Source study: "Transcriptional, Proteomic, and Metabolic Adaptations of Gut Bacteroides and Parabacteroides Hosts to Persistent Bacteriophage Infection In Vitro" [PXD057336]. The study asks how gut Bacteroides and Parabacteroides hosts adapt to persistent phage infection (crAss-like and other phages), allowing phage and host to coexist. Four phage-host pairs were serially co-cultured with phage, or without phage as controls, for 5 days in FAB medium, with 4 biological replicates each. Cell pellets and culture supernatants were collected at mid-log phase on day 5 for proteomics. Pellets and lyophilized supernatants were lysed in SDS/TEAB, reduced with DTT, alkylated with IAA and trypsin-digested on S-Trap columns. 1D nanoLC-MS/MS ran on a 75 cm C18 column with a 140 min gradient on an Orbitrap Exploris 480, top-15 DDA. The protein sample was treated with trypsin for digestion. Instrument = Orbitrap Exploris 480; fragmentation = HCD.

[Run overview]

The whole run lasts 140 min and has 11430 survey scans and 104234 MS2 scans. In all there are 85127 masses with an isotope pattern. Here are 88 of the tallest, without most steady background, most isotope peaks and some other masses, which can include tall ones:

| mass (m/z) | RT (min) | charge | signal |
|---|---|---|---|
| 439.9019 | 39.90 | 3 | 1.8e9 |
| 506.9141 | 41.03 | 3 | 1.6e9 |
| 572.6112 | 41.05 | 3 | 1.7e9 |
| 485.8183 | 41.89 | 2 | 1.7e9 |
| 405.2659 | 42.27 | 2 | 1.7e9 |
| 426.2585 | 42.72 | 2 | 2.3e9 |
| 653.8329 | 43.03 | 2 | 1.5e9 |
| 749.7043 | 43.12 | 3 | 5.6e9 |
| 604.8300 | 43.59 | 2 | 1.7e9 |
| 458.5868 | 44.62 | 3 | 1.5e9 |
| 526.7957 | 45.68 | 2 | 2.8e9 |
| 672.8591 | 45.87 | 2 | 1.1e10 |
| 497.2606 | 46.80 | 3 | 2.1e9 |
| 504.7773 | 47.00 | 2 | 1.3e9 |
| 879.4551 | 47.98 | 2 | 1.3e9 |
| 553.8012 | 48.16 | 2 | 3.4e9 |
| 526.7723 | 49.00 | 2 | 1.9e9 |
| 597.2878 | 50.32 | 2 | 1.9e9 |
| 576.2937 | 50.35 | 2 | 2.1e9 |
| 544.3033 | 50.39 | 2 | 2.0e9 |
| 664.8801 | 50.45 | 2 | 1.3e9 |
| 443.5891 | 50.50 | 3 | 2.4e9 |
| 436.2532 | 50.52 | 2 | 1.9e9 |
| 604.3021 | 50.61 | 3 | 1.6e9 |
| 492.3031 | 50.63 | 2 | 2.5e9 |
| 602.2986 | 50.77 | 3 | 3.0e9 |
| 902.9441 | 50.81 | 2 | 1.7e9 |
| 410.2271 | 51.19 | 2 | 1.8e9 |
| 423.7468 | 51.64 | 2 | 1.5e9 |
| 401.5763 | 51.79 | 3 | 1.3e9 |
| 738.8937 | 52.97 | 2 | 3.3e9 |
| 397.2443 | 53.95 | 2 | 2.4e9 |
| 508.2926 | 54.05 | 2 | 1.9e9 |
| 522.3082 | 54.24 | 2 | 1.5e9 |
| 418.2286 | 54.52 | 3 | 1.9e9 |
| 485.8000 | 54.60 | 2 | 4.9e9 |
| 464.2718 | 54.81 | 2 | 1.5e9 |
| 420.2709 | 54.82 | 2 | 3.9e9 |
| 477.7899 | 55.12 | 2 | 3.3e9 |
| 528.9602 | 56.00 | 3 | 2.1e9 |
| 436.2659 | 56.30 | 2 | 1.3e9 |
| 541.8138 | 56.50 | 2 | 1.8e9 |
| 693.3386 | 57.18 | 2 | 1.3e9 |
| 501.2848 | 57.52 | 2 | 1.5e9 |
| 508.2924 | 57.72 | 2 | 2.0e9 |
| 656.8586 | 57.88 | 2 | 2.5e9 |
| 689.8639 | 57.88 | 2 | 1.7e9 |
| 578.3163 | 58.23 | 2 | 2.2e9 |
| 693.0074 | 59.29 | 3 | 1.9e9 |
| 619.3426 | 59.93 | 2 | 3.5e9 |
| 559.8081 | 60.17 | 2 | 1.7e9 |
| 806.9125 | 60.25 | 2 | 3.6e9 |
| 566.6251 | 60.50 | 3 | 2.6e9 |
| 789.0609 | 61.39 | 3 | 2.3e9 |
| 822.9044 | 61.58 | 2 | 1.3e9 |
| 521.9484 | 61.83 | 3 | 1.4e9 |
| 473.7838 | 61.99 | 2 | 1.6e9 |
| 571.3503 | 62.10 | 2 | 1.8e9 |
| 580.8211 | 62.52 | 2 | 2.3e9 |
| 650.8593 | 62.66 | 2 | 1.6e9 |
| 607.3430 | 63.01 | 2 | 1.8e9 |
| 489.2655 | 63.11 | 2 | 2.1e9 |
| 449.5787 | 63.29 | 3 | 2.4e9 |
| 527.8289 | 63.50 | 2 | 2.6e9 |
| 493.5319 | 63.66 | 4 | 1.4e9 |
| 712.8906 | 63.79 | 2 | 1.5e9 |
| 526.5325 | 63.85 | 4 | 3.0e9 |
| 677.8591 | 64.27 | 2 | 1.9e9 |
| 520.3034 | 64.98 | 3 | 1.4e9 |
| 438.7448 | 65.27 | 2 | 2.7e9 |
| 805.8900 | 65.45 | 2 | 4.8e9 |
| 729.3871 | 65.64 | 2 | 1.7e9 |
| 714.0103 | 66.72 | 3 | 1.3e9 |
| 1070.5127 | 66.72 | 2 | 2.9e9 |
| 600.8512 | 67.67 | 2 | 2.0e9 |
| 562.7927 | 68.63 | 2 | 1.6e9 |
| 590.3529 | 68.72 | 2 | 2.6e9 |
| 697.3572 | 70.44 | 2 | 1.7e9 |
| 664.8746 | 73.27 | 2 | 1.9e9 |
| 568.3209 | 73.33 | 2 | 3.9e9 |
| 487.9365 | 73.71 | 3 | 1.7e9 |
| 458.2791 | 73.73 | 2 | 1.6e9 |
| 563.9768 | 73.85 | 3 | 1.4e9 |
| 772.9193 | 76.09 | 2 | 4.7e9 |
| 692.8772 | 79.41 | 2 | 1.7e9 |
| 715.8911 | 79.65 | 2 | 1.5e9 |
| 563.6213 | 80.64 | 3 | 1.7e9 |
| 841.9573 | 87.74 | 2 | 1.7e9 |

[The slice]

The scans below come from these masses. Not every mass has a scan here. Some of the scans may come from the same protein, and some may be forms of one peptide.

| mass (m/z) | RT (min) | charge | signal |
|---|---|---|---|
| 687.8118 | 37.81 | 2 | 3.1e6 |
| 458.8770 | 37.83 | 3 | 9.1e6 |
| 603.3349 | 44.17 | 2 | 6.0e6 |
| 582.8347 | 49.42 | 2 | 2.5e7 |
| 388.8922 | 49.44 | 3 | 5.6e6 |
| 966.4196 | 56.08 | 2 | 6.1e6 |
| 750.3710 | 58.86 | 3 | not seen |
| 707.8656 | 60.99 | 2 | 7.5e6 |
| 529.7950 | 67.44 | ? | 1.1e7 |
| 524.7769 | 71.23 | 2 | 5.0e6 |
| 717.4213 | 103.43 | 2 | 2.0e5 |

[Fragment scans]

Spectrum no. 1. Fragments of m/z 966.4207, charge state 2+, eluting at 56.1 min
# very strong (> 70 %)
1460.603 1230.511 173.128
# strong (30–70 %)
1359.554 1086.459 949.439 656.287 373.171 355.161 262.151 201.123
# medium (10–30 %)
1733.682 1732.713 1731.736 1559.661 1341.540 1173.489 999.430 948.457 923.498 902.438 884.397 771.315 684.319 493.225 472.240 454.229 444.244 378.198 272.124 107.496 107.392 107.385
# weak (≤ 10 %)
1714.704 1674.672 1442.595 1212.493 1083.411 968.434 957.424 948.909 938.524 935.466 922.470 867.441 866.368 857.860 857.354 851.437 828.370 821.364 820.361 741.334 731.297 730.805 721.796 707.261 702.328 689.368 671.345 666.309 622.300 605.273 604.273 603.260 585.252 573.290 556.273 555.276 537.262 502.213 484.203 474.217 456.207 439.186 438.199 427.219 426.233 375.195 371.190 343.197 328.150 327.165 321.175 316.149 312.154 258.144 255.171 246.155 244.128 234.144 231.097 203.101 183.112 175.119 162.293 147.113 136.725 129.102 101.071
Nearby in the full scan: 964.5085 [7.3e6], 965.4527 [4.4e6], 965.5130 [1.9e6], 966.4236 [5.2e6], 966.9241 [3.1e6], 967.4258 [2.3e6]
Ion assignments: 147.113: y1 +K, 234.144: y2 +S, 321.175: y3 +S, 378.198: y4 +G, 493.225: y5 +D, 656.287: y6 +Y, 771.315: y7 +D, 884.397: y8 +L, 999.430: y9 +D, 1086.459: y10 +S, 1173.489: y11 +S, 1230.511: y12 +G, 1359.554: y13 +E, 1460.603: y14 +T, 730.805: y14^2, 1559.661: y15 +V, 866.368: y17^2 +GD, 201.123: b2 +TV, 258.144: b3 +G, 373.171: b4 +D, 472.240: b5 +V, 573.290: b6 +T, 702.328: b7 +E, 129.102: y1-H2O, 1212.493: y12-H2O, 1341.540: y13-H2O, 1442.595: y14-H2O, 721.796: y14-H2O^2, 1714.704: y17-NH3, 857.354: y17-H2O^2, 183.112: b2-H2O, 355.161: b4-H2O, 454.229: b5-H2O, 555.276: b6-H2O, 684.319: b7-H2O, 741.334: b8-H2O, 828.370: b9-H2O, 173.128: a2, 444.244: a5, 957.424: p-H2O^2, 203.101: int(TE-CO), 231.097: int(TE), 272.124: int(VGD), 316.149: int(DVT), 371.190: int(VGDV), 857.860: y17-H2O^2 M+1
Candidate: TVGDVTEGSSDLDYDGSSK [confident]
From: TonB-dependent receptor (EAJ06_08220, A0A3E4KMZ3, Bacteroides intestinalis)

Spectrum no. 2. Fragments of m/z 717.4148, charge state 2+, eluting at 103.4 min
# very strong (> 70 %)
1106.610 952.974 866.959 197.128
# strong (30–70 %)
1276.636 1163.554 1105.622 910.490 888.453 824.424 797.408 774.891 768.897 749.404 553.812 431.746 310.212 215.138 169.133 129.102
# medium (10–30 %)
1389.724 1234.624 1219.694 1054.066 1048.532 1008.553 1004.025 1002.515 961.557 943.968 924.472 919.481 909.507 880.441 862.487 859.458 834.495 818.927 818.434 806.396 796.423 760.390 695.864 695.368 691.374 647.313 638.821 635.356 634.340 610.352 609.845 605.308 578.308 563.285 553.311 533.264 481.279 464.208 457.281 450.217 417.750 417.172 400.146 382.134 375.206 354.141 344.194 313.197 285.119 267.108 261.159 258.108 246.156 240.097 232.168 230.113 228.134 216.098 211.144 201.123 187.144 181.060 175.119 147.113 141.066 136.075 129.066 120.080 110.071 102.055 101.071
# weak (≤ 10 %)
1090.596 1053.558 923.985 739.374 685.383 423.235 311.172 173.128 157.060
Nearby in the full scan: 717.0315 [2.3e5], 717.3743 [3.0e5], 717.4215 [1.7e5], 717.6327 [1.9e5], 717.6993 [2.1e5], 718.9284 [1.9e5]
Ion assignments: no ion series assigned
Candidate: unassigned
Several fragments fit a peptide of similar m/z: AGSSNPVFILDEIDKVSSDR (3+, m/z 717.03): 129.066: b2, 175.119: y1, 216.098: b3, 417.172: b5, 464.208: y4, 691.374: y6, 806.396: y7, 919.481: y8, 1048.532: y9, 1163.554: y10, 1276.636: y11, 1389.724: y12

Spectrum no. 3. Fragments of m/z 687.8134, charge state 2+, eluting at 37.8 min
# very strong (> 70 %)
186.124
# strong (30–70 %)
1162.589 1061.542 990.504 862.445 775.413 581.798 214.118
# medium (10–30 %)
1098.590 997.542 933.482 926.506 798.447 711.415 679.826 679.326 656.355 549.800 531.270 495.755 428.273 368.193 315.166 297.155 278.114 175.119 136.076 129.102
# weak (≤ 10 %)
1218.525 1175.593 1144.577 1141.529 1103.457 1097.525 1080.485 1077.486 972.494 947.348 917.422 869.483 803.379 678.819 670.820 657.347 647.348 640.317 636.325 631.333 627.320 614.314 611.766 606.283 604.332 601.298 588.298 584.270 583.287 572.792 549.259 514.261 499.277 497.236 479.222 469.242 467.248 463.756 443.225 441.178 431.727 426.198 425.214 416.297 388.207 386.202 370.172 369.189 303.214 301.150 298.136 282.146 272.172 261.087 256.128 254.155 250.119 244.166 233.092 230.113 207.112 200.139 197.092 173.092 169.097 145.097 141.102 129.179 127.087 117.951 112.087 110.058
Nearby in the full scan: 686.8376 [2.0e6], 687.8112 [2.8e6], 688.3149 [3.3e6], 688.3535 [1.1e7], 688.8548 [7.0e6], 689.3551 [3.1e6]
Ion assignments: 175.119: y1 +R, 272.172: y2 +P, 428.273: y3 +R, 657.347: y5 +ND, 1097.525: y8 +YNY, 549.259: y8^2, 606.283: y9^2 +N, 278.114: b2 +YN, 441.178: b3 +Y, 947.348: b7, 1103.457: b8 +R, 640.317: y5-NH3, 803.379: y6-NH3, 917.422: y7-NH3, 1080.485: y8-NH3, 261.087: b2-NH3, 250.119: a2, 112.087: imm. R-NH3, 136.076: imm. Y
Candidate: YNYNYNDRPR [fairly confident]
From: TonB-dependent receptor (EAJ06_08220, A0A3E4KMZ3, Bacteroides intestinalis)
Further peaks fit a co-eluting peptide: NVTAGASPM[Oxidation]DIKR (2+, m/z 688.35): 214.118: b2, 303.214: y2, 315.166: b3, 386.202: b4, 416.297: y3, 443.225: b5, 514.261: b6, 601.298: b7, 775.413: y6, 862.445: y7, 933.482: y8, 990.504: y9, 1061.542: y10, 1162.589: y11

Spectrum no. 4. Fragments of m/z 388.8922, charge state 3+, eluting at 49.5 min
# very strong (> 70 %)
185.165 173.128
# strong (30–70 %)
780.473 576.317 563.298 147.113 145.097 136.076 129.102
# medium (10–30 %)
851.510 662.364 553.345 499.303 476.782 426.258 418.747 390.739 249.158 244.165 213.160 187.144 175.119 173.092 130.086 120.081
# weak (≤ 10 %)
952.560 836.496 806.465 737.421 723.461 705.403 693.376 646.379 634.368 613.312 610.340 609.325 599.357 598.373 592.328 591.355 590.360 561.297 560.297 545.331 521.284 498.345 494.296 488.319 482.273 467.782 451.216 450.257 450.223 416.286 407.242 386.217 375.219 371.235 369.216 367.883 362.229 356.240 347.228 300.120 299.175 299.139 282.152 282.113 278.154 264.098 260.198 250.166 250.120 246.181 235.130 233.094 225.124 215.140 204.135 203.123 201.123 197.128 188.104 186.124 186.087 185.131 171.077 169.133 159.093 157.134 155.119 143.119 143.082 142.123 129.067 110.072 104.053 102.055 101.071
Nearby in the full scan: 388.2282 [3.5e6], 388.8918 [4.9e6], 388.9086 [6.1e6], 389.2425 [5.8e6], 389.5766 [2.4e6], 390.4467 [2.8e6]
Ion assignments: 147.113: y1 +K, 246.181: y2 +V, 347.228: y3 +T, 494.296: y4 +F, 609.325: y5 +D, 737.421: y6 +K, 369.216: y6^2, 836.496: y7 +V, 418.747: y7^2, 129.102: y1-H2O, 130.086: y1-NH3, 188.104: a2, 120.081: imm. F
Candidate: NTIVKDFTVK [fairly confident]
From: TonB-dependent receptor (EAJ06_08220, A0A3E4KMZ3, Bacteroides intestinalis)
Further peaks fit a co-eluting peptide: VITAGGIHGVIK (3+, m/z 388.91): 213.160: b2, 260.198: y2, 416.286: y4, 553.345: y5, 780.473: y8, 851.510: y9, 952.560: y10

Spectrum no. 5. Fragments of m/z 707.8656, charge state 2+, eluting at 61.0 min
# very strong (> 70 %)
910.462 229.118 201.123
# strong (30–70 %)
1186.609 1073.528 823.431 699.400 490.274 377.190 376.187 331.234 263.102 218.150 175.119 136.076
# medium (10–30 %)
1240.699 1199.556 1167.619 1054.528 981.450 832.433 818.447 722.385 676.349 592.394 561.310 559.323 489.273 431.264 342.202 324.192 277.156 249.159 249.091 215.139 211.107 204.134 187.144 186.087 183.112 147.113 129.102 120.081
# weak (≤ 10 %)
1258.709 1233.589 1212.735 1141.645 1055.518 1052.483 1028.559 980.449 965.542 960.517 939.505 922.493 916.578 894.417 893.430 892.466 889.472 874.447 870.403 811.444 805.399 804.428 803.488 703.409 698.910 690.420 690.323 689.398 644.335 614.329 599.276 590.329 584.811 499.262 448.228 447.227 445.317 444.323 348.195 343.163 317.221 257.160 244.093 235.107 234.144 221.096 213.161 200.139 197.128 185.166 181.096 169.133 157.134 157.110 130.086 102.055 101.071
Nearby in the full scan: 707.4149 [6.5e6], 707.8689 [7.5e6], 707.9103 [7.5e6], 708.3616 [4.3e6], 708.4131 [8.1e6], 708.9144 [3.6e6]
Ion assignments: 147.113: y1 +K, 204.134: y2 +G, 317.221: y3 +I, 431.264: y4 +N, 559.323: y5 +Q, 722.385: y6 +Y, 823.431: y7 +T, 910.462: y8 +S, 1073.528: y9 +Y, 1186.609: y10 +L, 229.118: b2 +EV, 342.202: b3 +L, 129.102: y1-H2O, 130.086: y1-NH3, 893.430: y8-NH3, 1055.518: y9-H2O, 211.107: b2-H2O, 324.192: b3-H2O, 102.055: a1, 201.123: a2, 185.166: int(VL-CO), 213.161: int(VL), 249.159: int(LY-CO), 277.156: int(LY), 101.071: imm. Q, 136.076: imm. Y
Candidate: EVLYSTYQNIGK [confident]
From: TonB-dependent receptor (EAJ06_08220, A0A3E4KMZ3, Bacteroides intestinalis)
Further peaks fit a co-eluting peptide: RAAAELGYPVIVR (2+, m/z 707.91): 175.119: y1, 499.262: b5, 832.433: b8, 1240.699: b12, 1258.709: y12

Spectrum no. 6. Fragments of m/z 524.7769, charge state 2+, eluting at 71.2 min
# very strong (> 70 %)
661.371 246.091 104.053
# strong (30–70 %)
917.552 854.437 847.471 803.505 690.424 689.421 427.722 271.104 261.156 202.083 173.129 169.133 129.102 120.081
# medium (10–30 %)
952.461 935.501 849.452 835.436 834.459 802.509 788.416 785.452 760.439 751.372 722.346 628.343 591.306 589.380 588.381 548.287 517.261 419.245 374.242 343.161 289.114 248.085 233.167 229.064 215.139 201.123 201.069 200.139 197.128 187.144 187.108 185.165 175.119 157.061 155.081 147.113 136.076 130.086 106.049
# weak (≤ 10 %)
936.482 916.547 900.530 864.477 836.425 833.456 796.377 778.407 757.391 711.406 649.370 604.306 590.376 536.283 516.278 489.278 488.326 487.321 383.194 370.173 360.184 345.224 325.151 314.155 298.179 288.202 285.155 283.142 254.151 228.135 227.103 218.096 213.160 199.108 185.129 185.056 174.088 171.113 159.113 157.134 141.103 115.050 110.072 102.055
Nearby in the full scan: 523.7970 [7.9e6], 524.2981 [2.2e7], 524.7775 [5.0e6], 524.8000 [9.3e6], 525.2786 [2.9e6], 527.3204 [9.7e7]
Ion assignments: 175.119: y1 +R, 288.202: y2 +L, 419.245: y3 +M, 548.287: y4 +E, 661.371: y5 +L, 760.439: y6 +V, 847.471: y7 +S, 202.083: b2 +SN, 289.114: b3 +S, 185.056: b2-NH3, 271.104: b3-H2O, 370.173: b4-H2O, 174.088: a2, 102.055: imm. E, 104.053: imm. M
Candidate: SNSVLEMLR [confident]
From: TonB-dependent receptor (EAJ06_08220, A0A3E4KMZ3, Bacteroides intestinalis)
Further peaks fit a co-eluting peptide: MNITTLLNK (2+, m/z 524.30): 147.113: y1, 246.091: b2, 261.156: y2, 374.242: y3, 487.321: y4, 689.421: y6, 802.509: y7, 916.547: y8

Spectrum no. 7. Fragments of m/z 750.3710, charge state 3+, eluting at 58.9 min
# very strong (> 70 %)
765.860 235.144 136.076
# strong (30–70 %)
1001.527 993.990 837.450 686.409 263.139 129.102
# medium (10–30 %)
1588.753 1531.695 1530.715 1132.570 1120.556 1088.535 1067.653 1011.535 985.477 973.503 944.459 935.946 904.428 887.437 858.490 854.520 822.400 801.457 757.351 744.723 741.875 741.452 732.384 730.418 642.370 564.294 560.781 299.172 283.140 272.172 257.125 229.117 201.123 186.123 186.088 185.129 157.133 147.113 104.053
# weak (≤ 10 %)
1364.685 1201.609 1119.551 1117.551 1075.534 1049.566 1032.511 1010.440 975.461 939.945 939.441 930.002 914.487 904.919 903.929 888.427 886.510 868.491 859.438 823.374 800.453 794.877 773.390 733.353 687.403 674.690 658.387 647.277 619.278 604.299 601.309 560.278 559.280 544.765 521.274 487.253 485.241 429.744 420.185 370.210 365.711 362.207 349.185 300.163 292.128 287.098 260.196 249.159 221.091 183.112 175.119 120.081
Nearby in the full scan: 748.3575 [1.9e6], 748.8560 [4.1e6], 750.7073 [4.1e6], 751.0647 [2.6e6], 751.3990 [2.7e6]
Ion assignments: 147.113: y1 +K, 260.196: y2 +L, 686.409: y6, 800.453: y7 +N, 914.487: y8 +N, 1001.527: y9 +S, 1132.570: y10 +M, 1588.753: y14, 794.877: y14^2, 887.437: y16^2 +GK, 944.459: y17^2 +N, 993.990: y18^2 +V, 1075.534: y19^2 +Y, 263.139: b2 +VY, 362.207: b3 +V, 1117.551: b10, 559.280: b10^2, 129.102: y1-H2O, 935.946: y17-NH3^2, 985.477: y18-NH3^2, 485.241: b9-NH3^2, 235.144: a2, 104.053: imm. M, 136.076: imm. Y
Candidate: VYVNGKPNNMMSNNPTEVLK [confident]
From: TonB-dependent receptor (EAJ06_08220, A0A3E4KMZ3, Bacteroides intestinalis)
Further peaks fit a co-eluting peptide: DNGFNVIVGQRPGK (2+, m/z 750.90): 287.098: b3, 642.370: y6, 647.277: b6, 854.520: y8, 859.438: b8

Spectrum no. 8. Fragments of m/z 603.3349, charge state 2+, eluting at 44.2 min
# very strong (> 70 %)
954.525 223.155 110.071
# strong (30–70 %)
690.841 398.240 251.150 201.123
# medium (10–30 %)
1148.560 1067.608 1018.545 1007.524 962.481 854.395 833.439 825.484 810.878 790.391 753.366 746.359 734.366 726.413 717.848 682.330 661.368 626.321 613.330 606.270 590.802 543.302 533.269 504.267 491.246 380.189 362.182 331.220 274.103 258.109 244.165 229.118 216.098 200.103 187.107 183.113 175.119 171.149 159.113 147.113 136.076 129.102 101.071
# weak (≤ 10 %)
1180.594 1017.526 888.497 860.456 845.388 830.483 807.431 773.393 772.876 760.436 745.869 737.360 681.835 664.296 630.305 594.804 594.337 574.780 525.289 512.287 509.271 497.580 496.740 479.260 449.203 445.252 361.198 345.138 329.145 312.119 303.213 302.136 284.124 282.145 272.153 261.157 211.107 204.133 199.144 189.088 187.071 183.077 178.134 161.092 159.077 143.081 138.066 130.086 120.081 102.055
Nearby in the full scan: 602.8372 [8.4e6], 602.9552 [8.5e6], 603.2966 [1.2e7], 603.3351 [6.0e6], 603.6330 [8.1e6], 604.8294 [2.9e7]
Ion assignments: 147.113: y1 +K, 244.165: y2 +P, 398.240: y4 +PG, 512.287: y5 +N, 613.330: y6 +T, 726.413: y7 +I, 825.484: y8 +V, 954.525: y9 +E, 1067.608: y10 +I, 251.150: b2 +HI, 380.189: b3 +E, 479.260: b4 +V, 807.431: b7 +ITN, 129.102: y1-H2O, 130.086: y1-NH3, 362.182: b3-H2O, 223.155: a2, 102.055: imm. E, 110.071: imm. H
Candidate: HIEVITNPGPK at M+1 [fairly confident]
From: TonB-dependent receptor (EAJ06_08220, A0A3E4KMZ3, Bacteroides intestinalis)

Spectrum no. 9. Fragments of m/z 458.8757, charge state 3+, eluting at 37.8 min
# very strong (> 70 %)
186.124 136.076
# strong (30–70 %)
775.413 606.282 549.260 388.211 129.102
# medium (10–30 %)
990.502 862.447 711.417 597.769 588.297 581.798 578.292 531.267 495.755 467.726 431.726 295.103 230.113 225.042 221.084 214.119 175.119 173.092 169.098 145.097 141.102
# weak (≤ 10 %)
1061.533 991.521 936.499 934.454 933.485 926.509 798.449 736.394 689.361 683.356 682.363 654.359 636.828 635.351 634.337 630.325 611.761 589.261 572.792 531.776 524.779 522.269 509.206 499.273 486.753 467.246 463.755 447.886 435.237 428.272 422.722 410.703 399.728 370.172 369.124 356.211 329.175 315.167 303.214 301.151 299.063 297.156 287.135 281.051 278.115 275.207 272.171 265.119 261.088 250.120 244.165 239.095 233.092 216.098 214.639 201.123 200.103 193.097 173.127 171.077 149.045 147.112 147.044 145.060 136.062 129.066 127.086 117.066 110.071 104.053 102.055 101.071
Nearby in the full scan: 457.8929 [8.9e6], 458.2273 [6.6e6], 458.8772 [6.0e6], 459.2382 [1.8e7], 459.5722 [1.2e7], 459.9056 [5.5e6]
Same neutral mass as scan 3, at another charge and at about the same time. Shared peaks include that scan's b2, y1, y2, y3, y8^2 and y9^2.
Ion assignments: 175.119: y1 +R, 272.171: y2 +P, 428.272: y3 +R, 214.639: y3^2, 329.175: y5^2 +ND, 410.703: y6^2 +Y, 934.454: y7 +N, 467.726: y7^2, 549.260: y8^2 +Y, 606.282: y9^2 +N, 278.115: b2 +YN, 597.769: y9-NH3^2, 261.088: b2-NH3, 250.120: a2, 136.076: imm. Y
Candidate: YNYNYNDRPR [confident]
From: TonB-dependent receptor (EAJ06_08220, A0A3E4KMZ3, Bacteroides intestinalis)
Further peaks fit a co-eluting peptide: NVTAGASPM[Oxidation]DIKR (3+, m/z 459.24): 214.119: b2, 303.214: y2, 315.167: b3, 775.413: y6, 862.447: y7, 933.485: y8, 990.502: y9, 1061.533: y10

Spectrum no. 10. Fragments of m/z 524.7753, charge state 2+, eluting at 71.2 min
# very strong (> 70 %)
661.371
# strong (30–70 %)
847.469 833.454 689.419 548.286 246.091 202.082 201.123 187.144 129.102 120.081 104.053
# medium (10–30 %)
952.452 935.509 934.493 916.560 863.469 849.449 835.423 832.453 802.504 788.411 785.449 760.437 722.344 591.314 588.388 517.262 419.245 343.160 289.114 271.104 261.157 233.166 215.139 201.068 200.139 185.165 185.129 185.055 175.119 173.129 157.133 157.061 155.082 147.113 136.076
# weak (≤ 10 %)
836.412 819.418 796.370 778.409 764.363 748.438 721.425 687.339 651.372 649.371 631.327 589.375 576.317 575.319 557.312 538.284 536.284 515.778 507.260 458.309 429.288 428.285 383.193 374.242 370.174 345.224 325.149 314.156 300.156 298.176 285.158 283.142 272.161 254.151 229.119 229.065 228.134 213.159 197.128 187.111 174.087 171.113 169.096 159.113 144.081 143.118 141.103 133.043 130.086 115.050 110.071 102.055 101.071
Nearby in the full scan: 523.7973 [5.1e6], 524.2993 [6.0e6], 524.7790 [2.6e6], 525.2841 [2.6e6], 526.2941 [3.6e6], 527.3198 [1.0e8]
Same precursor as scan 6 and at about the same time. Shared peaks include scan 6's b2, b3, y1, y3, y4, y5, y6 and y7.
Ion assignments: 175.119: y1 +R, 419.245: y3 +ML, 548.286: y4 +E, 661.371: y5 +L, 760.437: y6 +V, 847.469: y7 +S, 202.082: b2 +SN, 289.114: b3 +S, 185.055: b2-NH3, 271.104: b3-H2O, 370.174: b4-H2O, 174.087: a2, 102.055: imm. E, 104.053: imm. M
Candidate: SNSVLEMLR [confident]
From: TonB-dependent receptor (EAJ06_08220, A0A3E4KMZ3, Bacteroides intestinalis)

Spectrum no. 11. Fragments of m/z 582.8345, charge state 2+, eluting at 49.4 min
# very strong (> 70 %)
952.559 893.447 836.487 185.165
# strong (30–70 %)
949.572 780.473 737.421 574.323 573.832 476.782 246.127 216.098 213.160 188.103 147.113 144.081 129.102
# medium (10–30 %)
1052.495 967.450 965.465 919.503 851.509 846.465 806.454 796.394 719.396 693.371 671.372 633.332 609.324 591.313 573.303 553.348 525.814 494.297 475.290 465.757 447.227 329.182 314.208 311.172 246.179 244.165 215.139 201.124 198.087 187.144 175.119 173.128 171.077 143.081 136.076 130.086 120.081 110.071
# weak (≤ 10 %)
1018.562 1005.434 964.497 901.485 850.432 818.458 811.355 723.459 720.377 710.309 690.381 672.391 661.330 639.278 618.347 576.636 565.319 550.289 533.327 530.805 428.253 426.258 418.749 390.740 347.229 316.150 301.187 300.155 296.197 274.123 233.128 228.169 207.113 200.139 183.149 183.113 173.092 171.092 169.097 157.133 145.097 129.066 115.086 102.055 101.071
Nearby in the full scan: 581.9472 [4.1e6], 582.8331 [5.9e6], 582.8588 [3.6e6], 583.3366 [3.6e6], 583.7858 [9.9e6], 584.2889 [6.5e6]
Same neutral mass as scan 4, at another charge and at about the same time. Recurring here: scan 4's y1, y2, y3, y4, y5, y6, y7 and y7^2.
Ion assignments: 147.113: y1 +K, 246.179: y2 +V, 347.229: y3 +T, 494.297: y4 +F, 609.324: y5 +D, 737.421: y6 +K, 836.487: y7 +V, 418.749: y7^2, 949.572: y8 +I, 475.290: y8^2, 525.814: y9^2 +T, 216.098: b2 +NT, 329.182: b3 +I, 428.253: b4 +V, 671.372: b6 +KD, 1018.562: b9 +FTV, 129.102: y1-H2O, 130.086: y1-NH3, 228.169: y2-H2O, 591.313: y5-H2O, 198.087: b2-H2O, 311.172: b3-H2O, 901.485: b8-H2O, 188.103: a2, 301.187: a3, 573.832: p-H2O^2, 574.323: p-NH3^2, 173.128: int(TV-CO), 183.113: int(TV-H2O), 187.144: int(TI-CO), 201.124: int(TV), 215.139: int(TI), 120.081: imm. F
Candidate: NTIVKDFTVK [confident]
From: TonB-dependent receptor (EAJ06_08220, A0A3E4KMZ3, Bacteroides intestinalis)
Further peaks fit a co-eluting peptide: VITAGGIHGVIK (2+, m/z 582.86): 213.160: b2, 314.208: b3, 553.348: y5, 780.473: y8, 806.454: b9, 851.509: y9, 952.559: y10

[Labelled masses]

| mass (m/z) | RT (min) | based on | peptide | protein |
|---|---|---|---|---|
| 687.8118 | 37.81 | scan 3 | YNYNYNDRPR | TonB-dependent receptor (A0A3E4KMZ3) |
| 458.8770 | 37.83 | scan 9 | YNYNYNDRPR | TonB-dependent receptor (A0A3E4KMZ3) |
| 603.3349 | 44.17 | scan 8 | HIEVITNPGPK at M+1 | TonB-dependent receptor (A0A3E4KMZ3) |
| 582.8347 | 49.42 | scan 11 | NTIVKDFTVK | TonB-dependent receptor (A0A3E4KMZ3) |
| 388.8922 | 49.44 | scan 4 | NTIVKDFTVK | TonB-dependent receptor (A0A3E4KMZ3) |
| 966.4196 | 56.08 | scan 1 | TVGDVTEGSSDLDYDGSSK | TonB-dependent receptor (A0A3E4KMZ3) |
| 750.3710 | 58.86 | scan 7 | VYVNGKPNNMMSNNPTEVLK | TonB-dependent receptor (A0A3E4KMZ3) |
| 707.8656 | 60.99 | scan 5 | EVLYSTYQNIGK | TonB-dependent receptor (A0A3E4KMZ3) |
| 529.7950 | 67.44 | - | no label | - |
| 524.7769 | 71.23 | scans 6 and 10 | SNSVLEMLR | TonB-dependent receptor (A0A3E4KMZ3) |
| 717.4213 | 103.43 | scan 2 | no label | - |

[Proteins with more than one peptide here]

- Scans 1, 3, 4, 5, 6, 7, 8, 9, 10 and 11: 7 peptides of TonB-dependent receptor (EAJ06_08220, A0A3E4KMZ3, Bacteroides intestinalis). These scans cover residues 90-99, 150-158, 181-200, 209-219, 273-282, 291-309 and 656-667 of its 840 residues.